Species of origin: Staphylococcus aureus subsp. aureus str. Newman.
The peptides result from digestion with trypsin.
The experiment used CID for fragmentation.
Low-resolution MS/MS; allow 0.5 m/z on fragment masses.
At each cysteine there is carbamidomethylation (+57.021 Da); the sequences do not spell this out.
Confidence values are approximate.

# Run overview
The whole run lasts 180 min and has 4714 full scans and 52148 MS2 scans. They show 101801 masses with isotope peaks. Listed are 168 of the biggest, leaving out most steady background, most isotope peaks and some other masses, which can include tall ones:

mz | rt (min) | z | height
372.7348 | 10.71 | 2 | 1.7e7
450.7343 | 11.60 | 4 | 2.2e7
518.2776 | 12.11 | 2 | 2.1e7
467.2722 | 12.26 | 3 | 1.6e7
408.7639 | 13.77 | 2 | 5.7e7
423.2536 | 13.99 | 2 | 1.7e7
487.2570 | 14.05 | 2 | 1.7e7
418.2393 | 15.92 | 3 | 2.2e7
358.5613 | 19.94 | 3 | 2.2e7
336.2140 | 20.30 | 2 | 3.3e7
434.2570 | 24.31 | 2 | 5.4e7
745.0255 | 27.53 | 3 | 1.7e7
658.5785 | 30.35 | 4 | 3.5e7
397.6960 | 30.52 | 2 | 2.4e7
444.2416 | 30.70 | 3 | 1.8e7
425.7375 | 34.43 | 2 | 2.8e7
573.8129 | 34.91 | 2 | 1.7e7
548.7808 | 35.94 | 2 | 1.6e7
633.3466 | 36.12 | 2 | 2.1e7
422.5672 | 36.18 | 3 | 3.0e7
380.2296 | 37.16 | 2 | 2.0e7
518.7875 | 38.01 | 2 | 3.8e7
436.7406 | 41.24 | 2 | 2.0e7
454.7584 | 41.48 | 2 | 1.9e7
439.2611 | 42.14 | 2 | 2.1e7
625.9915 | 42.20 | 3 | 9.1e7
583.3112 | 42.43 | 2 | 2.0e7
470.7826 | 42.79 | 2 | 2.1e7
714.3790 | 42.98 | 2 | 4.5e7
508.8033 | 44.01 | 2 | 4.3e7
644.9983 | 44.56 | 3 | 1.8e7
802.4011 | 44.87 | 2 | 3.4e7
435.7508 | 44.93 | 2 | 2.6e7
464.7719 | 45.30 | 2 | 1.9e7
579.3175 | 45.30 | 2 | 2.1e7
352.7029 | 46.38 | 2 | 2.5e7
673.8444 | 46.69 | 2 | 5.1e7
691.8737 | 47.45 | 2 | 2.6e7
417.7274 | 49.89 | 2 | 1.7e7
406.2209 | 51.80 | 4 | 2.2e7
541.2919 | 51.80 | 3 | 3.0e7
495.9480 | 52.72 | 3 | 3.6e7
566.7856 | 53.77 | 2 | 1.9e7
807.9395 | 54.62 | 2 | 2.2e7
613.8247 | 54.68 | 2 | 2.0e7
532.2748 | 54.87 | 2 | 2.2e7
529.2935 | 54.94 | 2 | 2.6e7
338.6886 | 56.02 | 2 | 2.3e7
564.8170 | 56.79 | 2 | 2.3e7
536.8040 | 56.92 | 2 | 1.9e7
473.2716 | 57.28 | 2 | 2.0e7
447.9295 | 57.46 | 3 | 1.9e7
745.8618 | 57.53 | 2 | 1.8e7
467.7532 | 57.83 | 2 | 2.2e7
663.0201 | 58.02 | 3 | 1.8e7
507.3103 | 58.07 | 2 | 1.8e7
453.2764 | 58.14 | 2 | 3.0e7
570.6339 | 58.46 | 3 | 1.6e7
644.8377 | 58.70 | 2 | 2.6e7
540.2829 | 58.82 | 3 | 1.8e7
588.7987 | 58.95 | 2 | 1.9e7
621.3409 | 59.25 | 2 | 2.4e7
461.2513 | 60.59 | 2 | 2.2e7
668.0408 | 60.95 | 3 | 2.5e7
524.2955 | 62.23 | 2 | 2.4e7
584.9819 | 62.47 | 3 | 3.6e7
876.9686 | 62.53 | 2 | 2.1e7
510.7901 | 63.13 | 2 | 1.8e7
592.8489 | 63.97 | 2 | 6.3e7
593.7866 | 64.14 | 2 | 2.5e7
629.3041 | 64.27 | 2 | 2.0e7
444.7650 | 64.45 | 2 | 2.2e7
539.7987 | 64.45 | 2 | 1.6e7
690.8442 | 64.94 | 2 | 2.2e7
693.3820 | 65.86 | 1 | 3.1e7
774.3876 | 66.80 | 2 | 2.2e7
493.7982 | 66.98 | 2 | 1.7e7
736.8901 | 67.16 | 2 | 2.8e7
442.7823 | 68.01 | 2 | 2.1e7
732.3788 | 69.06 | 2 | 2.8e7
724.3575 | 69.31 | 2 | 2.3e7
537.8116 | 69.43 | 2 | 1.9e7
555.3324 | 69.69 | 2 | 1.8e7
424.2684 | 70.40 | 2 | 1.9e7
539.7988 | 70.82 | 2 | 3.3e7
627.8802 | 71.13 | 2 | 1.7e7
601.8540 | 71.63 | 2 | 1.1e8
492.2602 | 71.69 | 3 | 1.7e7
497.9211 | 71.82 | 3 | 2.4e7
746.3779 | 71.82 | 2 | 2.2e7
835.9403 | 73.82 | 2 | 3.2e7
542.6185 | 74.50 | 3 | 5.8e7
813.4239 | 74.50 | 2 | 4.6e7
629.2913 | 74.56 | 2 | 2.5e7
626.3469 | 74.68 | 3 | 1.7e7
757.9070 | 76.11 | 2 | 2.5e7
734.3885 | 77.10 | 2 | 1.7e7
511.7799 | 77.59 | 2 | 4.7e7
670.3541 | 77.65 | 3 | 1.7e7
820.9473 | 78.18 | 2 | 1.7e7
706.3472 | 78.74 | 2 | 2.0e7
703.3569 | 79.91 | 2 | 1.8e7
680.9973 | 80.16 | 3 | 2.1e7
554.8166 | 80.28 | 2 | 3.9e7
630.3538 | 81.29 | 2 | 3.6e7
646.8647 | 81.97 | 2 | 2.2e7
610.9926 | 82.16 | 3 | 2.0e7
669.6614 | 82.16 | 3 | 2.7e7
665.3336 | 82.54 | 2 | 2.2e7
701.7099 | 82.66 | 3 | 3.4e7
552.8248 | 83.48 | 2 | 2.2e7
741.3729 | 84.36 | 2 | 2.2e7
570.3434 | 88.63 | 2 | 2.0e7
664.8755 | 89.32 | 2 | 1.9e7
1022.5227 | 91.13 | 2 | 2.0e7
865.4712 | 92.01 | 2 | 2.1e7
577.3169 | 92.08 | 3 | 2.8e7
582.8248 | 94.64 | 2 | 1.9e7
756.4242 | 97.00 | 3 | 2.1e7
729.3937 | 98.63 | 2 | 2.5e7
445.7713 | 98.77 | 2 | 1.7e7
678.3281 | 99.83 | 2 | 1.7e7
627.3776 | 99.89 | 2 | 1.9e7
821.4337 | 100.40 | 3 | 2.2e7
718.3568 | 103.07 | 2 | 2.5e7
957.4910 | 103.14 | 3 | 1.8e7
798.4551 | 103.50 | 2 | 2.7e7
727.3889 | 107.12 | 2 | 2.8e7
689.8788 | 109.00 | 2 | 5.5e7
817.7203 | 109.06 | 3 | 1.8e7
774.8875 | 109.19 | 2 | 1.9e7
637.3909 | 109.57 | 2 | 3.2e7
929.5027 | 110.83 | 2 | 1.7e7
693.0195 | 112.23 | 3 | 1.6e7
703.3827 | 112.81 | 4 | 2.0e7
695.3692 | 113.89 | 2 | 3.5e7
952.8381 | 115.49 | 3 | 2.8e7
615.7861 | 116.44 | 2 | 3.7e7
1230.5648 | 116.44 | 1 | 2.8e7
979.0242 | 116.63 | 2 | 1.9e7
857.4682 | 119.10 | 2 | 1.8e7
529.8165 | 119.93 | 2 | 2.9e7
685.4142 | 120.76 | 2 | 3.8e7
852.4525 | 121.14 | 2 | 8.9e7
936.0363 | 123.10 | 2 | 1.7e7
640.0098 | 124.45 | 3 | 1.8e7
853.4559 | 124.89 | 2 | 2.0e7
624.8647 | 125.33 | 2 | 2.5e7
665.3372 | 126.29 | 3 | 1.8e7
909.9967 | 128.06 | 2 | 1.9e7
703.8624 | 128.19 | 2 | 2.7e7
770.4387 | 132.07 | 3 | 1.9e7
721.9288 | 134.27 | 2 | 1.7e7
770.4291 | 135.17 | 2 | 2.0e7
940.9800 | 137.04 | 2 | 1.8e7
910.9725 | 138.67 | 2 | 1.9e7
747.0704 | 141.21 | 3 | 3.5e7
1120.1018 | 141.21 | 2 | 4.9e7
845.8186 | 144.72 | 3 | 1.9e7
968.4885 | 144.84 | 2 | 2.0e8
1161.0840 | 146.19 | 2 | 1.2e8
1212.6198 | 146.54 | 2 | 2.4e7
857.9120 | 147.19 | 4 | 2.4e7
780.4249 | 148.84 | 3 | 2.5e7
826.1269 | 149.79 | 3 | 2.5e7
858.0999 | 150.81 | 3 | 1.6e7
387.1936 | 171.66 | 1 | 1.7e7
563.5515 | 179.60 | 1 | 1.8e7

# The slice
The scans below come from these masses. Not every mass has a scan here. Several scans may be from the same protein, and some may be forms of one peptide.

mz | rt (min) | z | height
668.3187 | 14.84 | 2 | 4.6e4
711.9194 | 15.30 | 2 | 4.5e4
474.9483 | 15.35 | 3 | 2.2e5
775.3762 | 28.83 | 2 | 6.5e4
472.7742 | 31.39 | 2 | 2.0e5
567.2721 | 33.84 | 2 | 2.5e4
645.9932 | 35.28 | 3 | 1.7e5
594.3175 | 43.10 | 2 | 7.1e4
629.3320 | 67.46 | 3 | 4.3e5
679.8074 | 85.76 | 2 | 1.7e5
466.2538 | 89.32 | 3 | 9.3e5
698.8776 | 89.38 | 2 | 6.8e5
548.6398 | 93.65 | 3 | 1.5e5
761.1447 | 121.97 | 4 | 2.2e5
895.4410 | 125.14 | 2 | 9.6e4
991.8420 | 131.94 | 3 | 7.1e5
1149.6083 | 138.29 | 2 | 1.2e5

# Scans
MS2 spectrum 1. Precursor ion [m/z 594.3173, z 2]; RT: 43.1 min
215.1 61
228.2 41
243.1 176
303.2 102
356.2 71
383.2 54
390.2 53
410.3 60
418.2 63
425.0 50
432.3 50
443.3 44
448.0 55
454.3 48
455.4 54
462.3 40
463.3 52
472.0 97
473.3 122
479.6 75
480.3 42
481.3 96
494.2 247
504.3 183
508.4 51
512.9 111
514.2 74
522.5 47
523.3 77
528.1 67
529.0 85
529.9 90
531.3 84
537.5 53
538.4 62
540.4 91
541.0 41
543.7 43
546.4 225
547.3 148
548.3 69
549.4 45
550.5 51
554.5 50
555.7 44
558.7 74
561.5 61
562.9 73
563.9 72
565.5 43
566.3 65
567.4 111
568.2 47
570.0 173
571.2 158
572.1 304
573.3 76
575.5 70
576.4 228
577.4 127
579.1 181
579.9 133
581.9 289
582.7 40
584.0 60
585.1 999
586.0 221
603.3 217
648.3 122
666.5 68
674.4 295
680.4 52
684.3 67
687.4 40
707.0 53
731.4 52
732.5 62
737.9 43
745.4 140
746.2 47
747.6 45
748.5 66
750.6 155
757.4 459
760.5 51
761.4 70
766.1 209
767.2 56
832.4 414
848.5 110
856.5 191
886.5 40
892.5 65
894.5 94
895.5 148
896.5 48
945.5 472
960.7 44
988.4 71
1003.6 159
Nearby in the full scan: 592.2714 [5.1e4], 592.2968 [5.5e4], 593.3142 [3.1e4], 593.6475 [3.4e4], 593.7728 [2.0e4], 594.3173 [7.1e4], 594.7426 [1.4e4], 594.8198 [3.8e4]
Candidate peptides:
#1 IEISAAVNNEK - near certain
Source protein: Uncharacterized protein (NWMN_0335, A0A0H3KEA1)
Marked peaks: 390.2: y3, 504.3: y4, 603.3: y5, 674.4: y6, 745.4: y7, 832.4: y8, 945.5: y9, 473.3: y9++, 243.1: b2, 356.2: b3, 443.3: b4, 514.2: b5, 684.3: b7, 567.4: b6-H2O, 894.5: b9-H2O, 895.5: b9-NH3, 215.1: a2, 585.1: prec-H2O++, 568.2: b6-H2O M+1, 746.2: y7 M+1, 896.5: b9-NH3 M+1

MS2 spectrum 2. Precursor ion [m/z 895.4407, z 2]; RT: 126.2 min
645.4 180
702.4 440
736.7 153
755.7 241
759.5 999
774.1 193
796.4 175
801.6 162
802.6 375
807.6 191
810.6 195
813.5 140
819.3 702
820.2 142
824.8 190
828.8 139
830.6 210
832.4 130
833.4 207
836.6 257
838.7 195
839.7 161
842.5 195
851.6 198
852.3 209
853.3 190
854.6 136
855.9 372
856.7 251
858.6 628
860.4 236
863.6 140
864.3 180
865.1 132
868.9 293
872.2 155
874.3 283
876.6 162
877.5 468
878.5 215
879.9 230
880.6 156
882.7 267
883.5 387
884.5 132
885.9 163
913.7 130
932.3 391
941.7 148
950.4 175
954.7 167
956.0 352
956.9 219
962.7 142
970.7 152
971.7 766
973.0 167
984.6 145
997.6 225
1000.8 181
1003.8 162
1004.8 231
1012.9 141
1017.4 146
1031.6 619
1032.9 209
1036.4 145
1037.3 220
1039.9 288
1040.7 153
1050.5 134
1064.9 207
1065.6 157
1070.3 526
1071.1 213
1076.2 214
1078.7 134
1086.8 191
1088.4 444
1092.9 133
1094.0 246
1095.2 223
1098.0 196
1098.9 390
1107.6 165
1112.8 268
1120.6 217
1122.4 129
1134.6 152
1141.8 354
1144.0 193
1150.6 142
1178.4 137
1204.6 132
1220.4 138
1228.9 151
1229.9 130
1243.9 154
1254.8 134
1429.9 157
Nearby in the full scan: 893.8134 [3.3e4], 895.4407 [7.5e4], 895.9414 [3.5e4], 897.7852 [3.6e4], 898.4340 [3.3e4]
Candidate peptides:
#1 MDCEIAVIVGGGNIWR - near certain
Source protein: Uridylate kinase (pyrH, A6QGF8)
Marked peaks: 645.4: y5, 702.4: y6, 759.5: y7, 858.6: y8, 971.7: y9, 1141.8: y11, 1254.8: y12, 819.3: b7, 932.3: b8, 1031.6: b9, 1088.4: b10, 1429.9: b14, 820.2: b7 M+1

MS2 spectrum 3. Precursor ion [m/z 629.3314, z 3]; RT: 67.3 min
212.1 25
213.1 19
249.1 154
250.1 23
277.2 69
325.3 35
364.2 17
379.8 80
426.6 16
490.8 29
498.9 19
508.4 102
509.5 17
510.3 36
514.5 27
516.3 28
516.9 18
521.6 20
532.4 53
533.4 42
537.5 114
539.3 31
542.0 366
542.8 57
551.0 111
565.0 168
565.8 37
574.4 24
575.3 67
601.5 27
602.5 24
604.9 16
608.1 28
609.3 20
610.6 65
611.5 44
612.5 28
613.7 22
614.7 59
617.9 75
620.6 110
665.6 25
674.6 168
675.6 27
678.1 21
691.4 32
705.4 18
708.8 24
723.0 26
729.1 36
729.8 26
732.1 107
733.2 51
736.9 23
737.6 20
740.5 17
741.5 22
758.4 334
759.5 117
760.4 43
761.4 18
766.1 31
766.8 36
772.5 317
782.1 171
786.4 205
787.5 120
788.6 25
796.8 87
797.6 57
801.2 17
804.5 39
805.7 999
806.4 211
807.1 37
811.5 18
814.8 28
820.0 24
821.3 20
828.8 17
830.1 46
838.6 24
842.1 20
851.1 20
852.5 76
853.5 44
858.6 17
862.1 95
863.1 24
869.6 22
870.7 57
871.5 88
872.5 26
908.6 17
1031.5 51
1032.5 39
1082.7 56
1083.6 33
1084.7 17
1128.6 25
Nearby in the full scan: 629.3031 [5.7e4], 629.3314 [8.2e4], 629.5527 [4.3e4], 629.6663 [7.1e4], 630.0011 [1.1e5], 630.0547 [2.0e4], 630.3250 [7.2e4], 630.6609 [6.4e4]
Candidate peptides:
#1 YLFDKHPNLPEGNLTK - near certain
Source protein: Ribonuclease 3 (rnc, A6QGD3)
Marked peaks: 532.4: y5, 758.4: y7, 379.8: y7++, 871.5: y8, 1082.7: y10, 542.0: y10++, 674.6: y12++, 732.1: y13++, 805.7: y14++, 537.5: y14+++, 862.1: y15++, 277.2: b2, 539.3: b4, 804.5: b6, 508.4: b8++, 1128.6: b9, 565.0: b9++, 820.0: b14++, 786.4: b6-H2O, 249.1: a2, 796.8: y14-H2O++ or y14-NH3++, 759.5: y7 M+1, 787.5: b6-H2O M+1, 872.5: y8 M+1, 1083.6: y10 M+1

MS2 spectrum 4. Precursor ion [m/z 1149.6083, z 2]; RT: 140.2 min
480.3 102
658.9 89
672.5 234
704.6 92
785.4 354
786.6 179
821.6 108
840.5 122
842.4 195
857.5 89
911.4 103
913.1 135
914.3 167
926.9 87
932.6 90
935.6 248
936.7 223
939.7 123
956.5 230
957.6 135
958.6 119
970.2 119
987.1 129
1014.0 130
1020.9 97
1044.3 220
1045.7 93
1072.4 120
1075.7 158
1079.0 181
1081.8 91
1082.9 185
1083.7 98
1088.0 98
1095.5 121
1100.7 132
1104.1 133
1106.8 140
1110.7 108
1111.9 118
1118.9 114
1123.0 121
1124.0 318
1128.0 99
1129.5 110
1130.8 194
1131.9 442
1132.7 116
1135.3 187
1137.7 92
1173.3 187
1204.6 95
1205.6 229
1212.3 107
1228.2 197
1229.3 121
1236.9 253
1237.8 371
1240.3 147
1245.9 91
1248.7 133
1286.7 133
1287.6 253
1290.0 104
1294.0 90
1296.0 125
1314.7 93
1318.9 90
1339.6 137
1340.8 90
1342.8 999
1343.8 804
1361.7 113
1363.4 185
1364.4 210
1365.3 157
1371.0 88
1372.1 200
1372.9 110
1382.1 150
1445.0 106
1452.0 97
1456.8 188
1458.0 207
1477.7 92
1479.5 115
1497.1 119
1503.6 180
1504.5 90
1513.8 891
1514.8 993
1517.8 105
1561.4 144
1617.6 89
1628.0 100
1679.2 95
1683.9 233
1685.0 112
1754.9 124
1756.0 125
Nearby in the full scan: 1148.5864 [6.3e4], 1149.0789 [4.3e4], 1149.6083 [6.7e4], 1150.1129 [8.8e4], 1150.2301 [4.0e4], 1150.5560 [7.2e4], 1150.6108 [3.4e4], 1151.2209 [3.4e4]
Candidate peptides:
#1 IVIFAAGIGNPYFSTDTTAALR - near certain
Source protein: Uridylate kinase (pyrH, A6QGF8)
Marked peaks: 935.6: y9, 1342.8: y12, 1456.8: y13, 1513.8: y14, 1683.9: y16, 1754.9: y17, 987.1: y19++, 672.5: b7, 785.4: b8, 956.5: b10, 939.7: b10-NH3, 842.4: b9 or y16++, 786.6: b8 M+1, 957.6: b10 M+1, 1343.8: y12 M+1, 1458.0: y13 M+1, 1514.8: y14 M+1, 1685.0: y16 M+1, 1756.0: y17 M+1

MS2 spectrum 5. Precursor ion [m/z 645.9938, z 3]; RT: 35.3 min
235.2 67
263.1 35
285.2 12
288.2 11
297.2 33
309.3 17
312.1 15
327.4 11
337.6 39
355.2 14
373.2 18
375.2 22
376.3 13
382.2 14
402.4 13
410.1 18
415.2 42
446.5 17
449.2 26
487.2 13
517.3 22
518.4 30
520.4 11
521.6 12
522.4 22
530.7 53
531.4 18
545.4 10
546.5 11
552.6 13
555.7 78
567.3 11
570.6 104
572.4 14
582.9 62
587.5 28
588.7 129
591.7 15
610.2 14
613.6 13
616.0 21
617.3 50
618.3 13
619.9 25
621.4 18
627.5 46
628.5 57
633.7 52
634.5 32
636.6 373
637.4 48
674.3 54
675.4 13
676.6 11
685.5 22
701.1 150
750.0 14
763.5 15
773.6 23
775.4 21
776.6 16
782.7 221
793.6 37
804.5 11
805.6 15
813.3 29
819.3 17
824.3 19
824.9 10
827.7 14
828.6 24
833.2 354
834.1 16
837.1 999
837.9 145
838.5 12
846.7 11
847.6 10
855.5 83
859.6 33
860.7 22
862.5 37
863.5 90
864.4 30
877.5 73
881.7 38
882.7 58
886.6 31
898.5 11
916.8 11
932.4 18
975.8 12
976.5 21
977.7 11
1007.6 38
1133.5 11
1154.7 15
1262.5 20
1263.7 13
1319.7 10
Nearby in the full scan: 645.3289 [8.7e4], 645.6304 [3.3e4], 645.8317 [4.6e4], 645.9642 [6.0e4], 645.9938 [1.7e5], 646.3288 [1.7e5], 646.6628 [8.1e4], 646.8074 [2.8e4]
Candidate peptides:
#1 GDVTYNLIKEEGPAHHR - near certain
Source protein: Ribonuclease 3 (rnc, A6QGD3)
Marked peaks: 449.2: y3, 617.3: y5, 674.3: y6, 337.6: y6++, 530.7: y9++, 587.5: y10++, 701.1: y12++, 782.7: y13++, 833.2: y14++, 882.7: y15++, 588.7: y15+++, 881.7: b16++, 618.3: y5 M+1, 675.4: y6 M+1

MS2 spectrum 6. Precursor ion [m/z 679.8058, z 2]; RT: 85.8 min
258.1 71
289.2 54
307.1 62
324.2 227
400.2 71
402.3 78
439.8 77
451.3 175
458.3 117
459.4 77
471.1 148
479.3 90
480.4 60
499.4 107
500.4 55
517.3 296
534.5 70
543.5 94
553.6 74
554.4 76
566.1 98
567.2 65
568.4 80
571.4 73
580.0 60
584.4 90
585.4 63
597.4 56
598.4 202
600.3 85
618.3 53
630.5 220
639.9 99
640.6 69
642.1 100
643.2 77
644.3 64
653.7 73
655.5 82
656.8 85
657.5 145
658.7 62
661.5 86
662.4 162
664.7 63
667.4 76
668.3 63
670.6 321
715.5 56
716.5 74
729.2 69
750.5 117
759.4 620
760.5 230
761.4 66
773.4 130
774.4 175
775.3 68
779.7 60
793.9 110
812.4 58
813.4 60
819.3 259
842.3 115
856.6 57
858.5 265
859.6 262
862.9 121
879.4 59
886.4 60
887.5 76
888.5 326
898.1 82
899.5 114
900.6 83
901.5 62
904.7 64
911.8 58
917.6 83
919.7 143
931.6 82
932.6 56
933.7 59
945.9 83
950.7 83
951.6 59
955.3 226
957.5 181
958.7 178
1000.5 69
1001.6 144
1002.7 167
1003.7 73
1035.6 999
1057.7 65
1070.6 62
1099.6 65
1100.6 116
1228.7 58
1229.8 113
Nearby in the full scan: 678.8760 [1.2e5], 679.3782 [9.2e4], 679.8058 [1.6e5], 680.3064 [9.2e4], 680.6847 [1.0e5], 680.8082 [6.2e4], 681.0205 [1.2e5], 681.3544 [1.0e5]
Candidate peptides:
#1 YCFEELDLNR - likely
#2 YCFEEIDLNR - long shot
Mass alone cannot separate the I and L versions.
Source protein: Uncharacterized protein (NWMN_0335, A0A0H3KEA1)
Marked peaks, taking the likeliest candidate: 289.2: y2, 402.3: y3, 517.3: y4, 630.5: y5, 759.4: y6, 888.5: y7, 1035.6: y8, 598.4: y9++, 324.2: b2, 471.1: b3, 600.3: b4, 729.2: b5, 842.3: b6, 957.5: b7, 1070.6: b8, 499.4: y4-H2O, 670.6: prec-H2O++, 760.5: y6 M+1

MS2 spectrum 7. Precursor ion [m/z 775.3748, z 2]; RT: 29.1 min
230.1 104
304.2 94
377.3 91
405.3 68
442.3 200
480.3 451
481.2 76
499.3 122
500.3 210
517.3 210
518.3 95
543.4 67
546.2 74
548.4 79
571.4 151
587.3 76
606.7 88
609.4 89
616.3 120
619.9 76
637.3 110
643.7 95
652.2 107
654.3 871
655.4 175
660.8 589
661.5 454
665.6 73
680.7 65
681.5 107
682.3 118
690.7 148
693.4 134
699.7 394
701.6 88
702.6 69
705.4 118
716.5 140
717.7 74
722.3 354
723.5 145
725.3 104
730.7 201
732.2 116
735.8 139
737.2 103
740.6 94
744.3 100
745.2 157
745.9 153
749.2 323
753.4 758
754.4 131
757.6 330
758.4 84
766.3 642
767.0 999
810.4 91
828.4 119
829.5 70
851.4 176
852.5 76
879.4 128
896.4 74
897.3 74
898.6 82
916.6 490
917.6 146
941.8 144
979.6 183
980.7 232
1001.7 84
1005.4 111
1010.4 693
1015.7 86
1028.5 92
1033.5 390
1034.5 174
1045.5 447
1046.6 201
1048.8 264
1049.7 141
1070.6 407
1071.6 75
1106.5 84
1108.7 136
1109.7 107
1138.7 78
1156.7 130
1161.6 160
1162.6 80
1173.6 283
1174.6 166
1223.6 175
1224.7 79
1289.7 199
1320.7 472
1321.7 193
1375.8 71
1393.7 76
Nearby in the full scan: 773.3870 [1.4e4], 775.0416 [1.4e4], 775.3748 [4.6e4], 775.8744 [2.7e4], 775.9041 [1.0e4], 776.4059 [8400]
Candidate peptides:
#1 TQFQEYVHQQNK - near certain
Source protein: Ribonuclease 3 (rnc, A6QGD3)
Marked peaks: 517.3: y4, 654.3: y5, 753.4: y6, 916.6: y7, 1045.5: y8, 1173.6: y9, 587.3: y9++, 1320.7: y10, 660.8: y10++, 230.1: b2, 896.4: b7, 1033.5: b8, 1161.6: b9, 1289.7: b10, 499.3: y4-H2O, 500.3: y4-NH3, 637.3: y5-NH3, 616.3: b5-H2O, 879.4: b7-NH3, 1375.8: a11, 377.3: b3 or y6++, 766.3: prec-H2O++, 518.3: y4 M+1, 655.4: y5 M+1, 754.4: y6 M+1, 917.6: y7 M+1, 1034.5: b8 M+1, 1046.6: y8 M+1, 1162.6: b9 M+1, 1174.6: y9 M+1, 1321.7: y10 M+1

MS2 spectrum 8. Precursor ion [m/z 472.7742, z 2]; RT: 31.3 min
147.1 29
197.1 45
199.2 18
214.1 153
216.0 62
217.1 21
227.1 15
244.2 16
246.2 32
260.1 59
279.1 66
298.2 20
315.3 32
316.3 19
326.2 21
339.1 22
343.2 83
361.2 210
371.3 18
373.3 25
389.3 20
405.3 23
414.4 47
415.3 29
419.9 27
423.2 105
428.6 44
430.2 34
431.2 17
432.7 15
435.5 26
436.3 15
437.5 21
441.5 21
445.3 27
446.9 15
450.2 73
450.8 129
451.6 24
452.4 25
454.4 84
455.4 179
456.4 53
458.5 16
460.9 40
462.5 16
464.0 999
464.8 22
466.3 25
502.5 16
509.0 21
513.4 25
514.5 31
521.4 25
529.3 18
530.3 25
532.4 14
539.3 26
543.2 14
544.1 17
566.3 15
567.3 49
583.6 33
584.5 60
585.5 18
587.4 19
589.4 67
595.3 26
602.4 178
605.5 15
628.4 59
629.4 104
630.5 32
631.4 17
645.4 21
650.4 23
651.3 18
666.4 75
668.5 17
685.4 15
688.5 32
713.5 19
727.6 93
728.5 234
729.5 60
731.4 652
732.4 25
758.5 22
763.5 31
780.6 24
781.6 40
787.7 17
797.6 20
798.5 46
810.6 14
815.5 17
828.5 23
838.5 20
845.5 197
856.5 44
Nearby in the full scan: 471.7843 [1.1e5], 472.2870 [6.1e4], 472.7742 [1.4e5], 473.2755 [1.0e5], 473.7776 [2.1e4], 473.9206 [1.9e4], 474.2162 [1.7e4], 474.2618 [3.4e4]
Candidate peptides:
#1 VNEQITLK - near certain
Source protein: Uncharacterized protein (NWMN_0335, A0A0H3KEA1)
Marked peaks: 147.1: y1, 260.1: y2, 361.2: y3, 602.4: y5, 731.4: y6, 845.5: y7, 423.2: y7++, 214.1: b2, 798.5: b7, 197.1: b2-NH3, 326.2: b3-NH3, 567.3: b5-NH3, 343.2: b3 or y3-H2O, 464.0: prec-H2O++, 732.4: y6 M+1

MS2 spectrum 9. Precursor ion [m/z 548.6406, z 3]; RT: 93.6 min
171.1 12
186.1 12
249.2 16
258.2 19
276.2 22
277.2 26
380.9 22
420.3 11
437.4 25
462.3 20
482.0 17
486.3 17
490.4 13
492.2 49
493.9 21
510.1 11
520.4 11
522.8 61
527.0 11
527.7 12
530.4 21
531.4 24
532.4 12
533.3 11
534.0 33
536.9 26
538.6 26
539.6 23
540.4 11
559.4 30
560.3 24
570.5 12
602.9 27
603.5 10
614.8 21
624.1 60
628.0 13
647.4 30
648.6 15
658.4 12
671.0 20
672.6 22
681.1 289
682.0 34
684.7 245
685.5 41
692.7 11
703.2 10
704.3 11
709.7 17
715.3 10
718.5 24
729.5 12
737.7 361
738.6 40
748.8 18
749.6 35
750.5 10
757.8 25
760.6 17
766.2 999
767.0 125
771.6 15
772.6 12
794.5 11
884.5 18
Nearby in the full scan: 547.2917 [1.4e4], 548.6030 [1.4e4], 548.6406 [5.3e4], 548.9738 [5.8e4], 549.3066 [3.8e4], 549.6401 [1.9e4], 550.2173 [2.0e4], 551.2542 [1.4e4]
Candidate peptides:
#1 IGLNEMILLGKGEEK - near certain
Source protein: Ribonuclease 3 (rnc, A6QGD3)
Marked peaks: 276.2: y2, 462.3: y4, 647.4: y6, 380.9: y7++, 437.4: y8++, 493.9: y9++, 559.4: y10++, 624.1: y11++, 681.1: y12++, 737.7: y13++, 766.2: y14++, 684.7: b13++, 749.6: b14++, 648.6: y6 M+1

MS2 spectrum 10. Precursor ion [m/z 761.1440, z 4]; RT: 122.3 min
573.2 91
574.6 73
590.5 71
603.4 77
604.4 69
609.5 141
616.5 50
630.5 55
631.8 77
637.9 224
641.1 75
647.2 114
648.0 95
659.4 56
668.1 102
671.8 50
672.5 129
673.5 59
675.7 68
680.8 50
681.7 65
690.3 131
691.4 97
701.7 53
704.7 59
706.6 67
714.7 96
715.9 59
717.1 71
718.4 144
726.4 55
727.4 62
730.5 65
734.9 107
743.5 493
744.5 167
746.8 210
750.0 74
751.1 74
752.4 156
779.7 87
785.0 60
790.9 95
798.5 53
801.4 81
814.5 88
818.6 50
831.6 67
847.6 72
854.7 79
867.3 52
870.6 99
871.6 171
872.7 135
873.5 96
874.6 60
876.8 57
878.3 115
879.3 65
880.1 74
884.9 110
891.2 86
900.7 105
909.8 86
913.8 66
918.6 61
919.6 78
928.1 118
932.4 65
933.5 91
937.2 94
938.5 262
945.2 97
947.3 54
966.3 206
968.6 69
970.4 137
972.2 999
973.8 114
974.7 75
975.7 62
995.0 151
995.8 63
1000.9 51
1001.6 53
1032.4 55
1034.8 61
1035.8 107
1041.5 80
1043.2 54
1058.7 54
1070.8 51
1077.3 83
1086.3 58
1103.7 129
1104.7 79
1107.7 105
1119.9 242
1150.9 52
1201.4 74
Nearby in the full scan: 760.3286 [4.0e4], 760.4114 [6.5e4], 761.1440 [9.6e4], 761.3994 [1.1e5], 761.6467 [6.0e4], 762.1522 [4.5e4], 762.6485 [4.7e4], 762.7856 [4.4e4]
Candidate peptides:
#1 KTSLGYYLDKEFEGHGIMTQAVEALIK - near certain
Source protein: Uncharacterized protein (NWMN_0335, A0A0H3KEA1)
Marked peaks: 672.5: y6, 743.5: y7, 871.6: y8, 1103.7: y10, 937.2: y17++, 972.2: y26+++, 1041.5: b9, 1035.8: b18++, 673.5: y6 M+1, 744.5: y7 M+1, 1104.7: y10 M+1

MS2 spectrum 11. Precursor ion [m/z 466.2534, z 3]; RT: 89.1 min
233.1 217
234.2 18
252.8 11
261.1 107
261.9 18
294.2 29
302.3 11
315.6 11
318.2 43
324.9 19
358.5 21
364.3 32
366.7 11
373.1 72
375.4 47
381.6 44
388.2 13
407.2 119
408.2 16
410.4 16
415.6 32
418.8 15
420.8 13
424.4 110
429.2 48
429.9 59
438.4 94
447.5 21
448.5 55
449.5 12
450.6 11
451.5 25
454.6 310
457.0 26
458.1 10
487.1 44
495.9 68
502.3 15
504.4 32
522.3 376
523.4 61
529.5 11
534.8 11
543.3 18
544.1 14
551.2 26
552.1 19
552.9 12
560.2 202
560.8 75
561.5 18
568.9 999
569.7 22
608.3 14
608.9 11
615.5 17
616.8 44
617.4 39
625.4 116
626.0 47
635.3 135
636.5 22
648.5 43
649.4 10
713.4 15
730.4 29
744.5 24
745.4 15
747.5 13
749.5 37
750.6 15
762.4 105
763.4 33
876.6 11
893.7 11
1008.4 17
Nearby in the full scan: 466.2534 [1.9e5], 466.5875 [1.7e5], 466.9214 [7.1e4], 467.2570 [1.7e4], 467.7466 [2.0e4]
Candidate peptides:
#1 YFLNDEQVKIK - near certain
Source protein: ATP-binding domain-containing protein (LB359_19245, A0AAW4YEU9)
Marked peaks: 744.5: y6, 424.4: b3, 568.9: b9++, 626.0: b10++, 407.2: b3-NH3, 635.3: b5-H2O, 560.2: b9-H2O++, 408.2: b3-NH3 M+1, 636.5: b5-H2O M+1, 745.4: y6 M+1

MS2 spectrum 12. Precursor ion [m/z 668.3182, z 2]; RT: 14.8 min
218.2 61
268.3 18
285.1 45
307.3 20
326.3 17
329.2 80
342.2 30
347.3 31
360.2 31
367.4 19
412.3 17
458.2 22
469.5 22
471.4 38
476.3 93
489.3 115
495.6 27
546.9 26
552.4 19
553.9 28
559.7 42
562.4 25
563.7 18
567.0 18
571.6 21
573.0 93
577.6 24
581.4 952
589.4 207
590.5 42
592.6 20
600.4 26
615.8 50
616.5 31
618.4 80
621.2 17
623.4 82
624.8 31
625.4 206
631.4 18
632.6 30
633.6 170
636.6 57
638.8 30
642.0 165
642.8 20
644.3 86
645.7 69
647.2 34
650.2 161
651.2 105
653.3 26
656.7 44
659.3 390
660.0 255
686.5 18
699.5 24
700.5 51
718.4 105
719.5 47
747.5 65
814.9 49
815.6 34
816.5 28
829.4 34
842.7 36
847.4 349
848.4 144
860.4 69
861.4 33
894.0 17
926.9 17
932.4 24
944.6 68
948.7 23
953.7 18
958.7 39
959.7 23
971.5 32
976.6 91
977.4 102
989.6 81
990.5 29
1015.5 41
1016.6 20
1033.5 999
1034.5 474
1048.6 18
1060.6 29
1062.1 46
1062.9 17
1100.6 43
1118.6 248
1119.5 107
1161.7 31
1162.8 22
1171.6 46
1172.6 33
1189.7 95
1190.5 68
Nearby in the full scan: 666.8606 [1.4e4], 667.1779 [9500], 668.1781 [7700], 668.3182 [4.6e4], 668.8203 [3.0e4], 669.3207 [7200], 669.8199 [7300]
Candidate peptides:
#1 SSKGEEELEEAK - near certain
Source protein: Ribosomal RNA small subunit methyltransferase G (rsmG, A6QKK0)
Marked peaks: 218.2: y2, 347.3: y3, 476.3: y4, 589.4: y5, 718.4: y6, 847.4: y7, 976.6: y8, 1033.5: y9, 1161.7: y10, 581.4: y10++, 360.2: b4, 489.3: b5, 618.4: b6, 860.4: b8, 989.6: b9, 1118.6: b10, 1189.7: b11, 329.2: y3-H2O, 829.4: y7-H2O, 1015.5: y9-H2O, 285.1: b3-H2O, 342.2: b4-H2O, 471.4: b5-H2O, 600.4: b6-H2O, 971.5: b9-H2O, 1100.6: b10-H2O, 1171.6: b11-H2O, 659.3: prec-H2O++, 590.5: y5 M+1, 848.4: y7 M+1, 861.4: b8 M+1, 990.5: b9 M+1, 1016.6: y9-H2O M+1, 1034.5: y9 M+1, 1119.5: b10 M+1, 1162.8: y10 M+1, 1190.5: b11 M+1

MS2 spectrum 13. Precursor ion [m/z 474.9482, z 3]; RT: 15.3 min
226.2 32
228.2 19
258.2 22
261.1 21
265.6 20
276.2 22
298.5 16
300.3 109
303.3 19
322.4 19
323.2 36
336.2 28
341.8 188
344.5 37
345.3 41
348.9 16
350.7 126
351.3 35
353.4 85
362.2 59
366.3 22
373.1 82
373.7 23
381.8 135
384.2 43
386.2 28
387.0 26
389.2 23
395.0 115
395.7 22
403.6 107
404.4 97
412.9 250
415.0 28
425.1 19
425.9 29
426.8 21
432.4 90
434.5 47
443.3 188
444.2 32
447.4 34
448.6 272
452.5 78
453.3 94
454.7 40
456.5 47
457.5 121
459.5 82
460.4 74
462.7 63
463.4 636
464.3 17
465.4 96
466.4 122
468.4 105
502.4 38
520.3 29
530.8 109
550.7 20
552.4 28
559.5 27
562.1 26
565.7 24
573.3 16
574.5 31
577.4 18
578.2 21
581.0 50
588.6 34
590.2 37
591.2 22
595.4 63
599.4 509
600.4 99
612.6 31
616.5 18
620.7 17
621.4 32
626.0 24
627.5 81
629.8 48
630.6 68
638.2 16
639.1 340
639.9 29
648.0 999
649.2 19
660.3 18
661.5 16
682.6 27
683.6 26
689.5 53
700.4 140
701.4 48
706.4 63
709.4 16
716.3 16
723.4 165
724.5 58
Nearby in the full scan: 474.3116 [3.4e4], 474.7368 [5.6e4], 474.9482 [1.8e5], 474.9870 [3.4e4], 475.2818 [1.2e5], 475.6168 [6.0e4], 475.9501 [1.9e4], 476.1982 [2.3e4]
Candidate peptides:
#1 KPGTPNKTPLLEK - near certain
Source protein: Ribosomal RNA small subunit methyltransferase G (rsmG, A6QKK0)
Marked peaks: 276.2: y2, 389.2: y3, 502.4: y4, 599.4: y5, 300.3: y5++, 700.4: y6, 350.7: y6++, 648.0: y12++, 432.4: y12+++, 226.2: b2, 384.2: b4, 595.4: b6, 723.4: b7, 412.9: b8++, 639.1: b12++, 353.4: b7-H2O++, 600.4: y5 M+1, 701.4: y6 M+1, 724.5: b7 M+1

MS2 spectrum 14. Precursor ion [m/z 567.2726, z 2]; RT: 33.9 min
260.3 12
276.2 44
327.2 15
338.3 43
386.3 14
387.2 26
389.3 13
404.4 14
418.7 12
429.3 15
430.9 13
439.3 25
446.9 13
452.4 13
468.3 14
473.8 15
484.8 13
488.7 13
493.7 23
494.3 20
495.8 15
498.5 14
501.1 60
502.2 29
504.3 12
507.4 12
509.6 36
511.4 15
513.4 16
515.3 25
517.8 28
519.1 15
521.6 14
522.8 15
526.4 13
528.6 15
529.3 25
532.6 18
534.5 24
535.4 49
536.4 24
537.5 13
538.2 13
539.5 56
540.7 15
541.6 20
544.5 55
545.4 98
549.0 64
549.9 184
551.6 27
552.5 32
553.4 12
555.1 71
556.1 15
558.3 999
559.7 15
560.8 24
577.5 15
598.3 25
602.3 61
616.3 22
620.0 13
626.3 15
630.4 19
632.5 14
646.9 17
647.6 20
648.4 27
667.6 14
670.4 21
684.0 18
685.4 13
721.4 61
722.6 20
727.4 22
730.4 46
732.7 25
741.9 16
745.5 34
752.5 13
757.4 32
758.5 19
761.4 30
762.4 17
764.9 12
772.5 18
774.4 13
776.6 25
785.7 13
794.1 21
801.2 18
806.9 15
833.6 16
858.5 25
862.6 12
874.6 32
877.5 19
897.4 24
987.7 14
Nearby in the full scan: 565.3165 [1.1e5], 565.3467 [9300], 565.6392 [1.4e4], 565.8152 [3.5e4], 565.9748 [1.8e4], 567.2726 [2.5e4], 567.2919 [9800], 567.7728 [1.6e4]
Candidate peptides:
#1 QQFQTYYR - toss-up
Source protein: Ribosomal RNA small subunit methyltransferase G (rsmG, A6QKK0), if the peptide is right
Marked peaks: 338.3: y2, 501.1: y3, 602.3: y4, 730.4: y5, 387.2: b3-NH3, 515.3: b4-NH3, 616.3: b5-NH3, 558.3: prec-H2O++

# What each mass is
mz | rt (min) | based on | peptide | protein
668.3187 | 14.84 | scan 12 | SSKGEEELEEAK | rsmG
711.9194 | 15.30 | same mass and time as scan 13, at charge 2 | KPGTPNKTPLLEK | rsmG
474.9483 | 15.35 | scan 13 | KPGTPNKTPLLEK | rsmG
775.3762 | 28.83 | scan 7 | TQFQEYVHQQNK | rnc
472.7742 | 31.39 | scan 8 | VNEQITLK | Uncharacterized protein (A0A0H3KEA1)
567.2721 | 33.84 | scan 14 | QQFQTYYR (uncertain) | rsmG, if the peptide is right
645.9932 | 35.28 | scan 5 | GDVTYNLIKEEGPAHHR | rnc
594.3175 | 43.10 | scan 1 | IEISAAVNNEK | Uncharacterized protein (A0A0H3KEA1)
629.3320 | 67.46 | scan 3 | YLFDKHPNLPEGNLTK | rnc
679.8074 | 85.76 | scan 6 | YCFEELDLNR (I or L uncertain) | Uncharacterized protein (A0A0H3KEA1)
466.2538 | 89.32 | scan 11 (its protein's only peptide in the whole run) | YFLNDEQVKIK | ATP-binding domain-containing protein (A0AAW4YEU9) (rests on one peptide)
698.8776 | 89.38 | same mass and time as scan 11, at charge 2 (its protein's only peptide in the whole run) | YFLNDEQVKIK | ATP-binding domain-containing protein (A0AAW4YEU9) (rests on one peptide)
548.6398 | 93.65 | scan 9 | IGLNEMILLGKGEEK | rnc
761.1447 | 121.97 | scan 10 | KTSLGYYLDKEFEGHGIMTQAVEALIK | Uncharacterized protein (A0A0H3KEA1)
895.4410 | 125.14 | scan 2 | MDCEIAVIVGGGNIWR | pyrH
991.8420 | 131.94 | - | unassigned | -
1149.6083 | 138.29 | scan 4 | IVIFAAGIGNPYFSTDTTAALR | pyrH

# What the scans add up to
- Scans 1, 6, 8 and 10: 4 peptides of Uncharacterized protein (NWMN_0335, A0A0H3KEA1). These scans cover residues 6-13 and 92-139 of its 181 residues.
- Scans 2 and 4: 2 peptides of Uridylate kinase (pyrH, A6QGF8). These scans cover residues 45-60 and 129-150 of its 240 residues.
- Scans 3, 5, 7 and 9: 4 peptides of Ribonuclease 3 (rnc, A6QGD3). These scans cover residues 73-88, 106-120 and 175-203 of its 243 residues.
- Scans 12 and 13: 2 peptides of Ribosomal RNA small subunit methyltransferase G (rsmG, A6QKK0). These scans cover residues 173-184 and 227-239 of its 239 residues. Scan 14 may belong here too.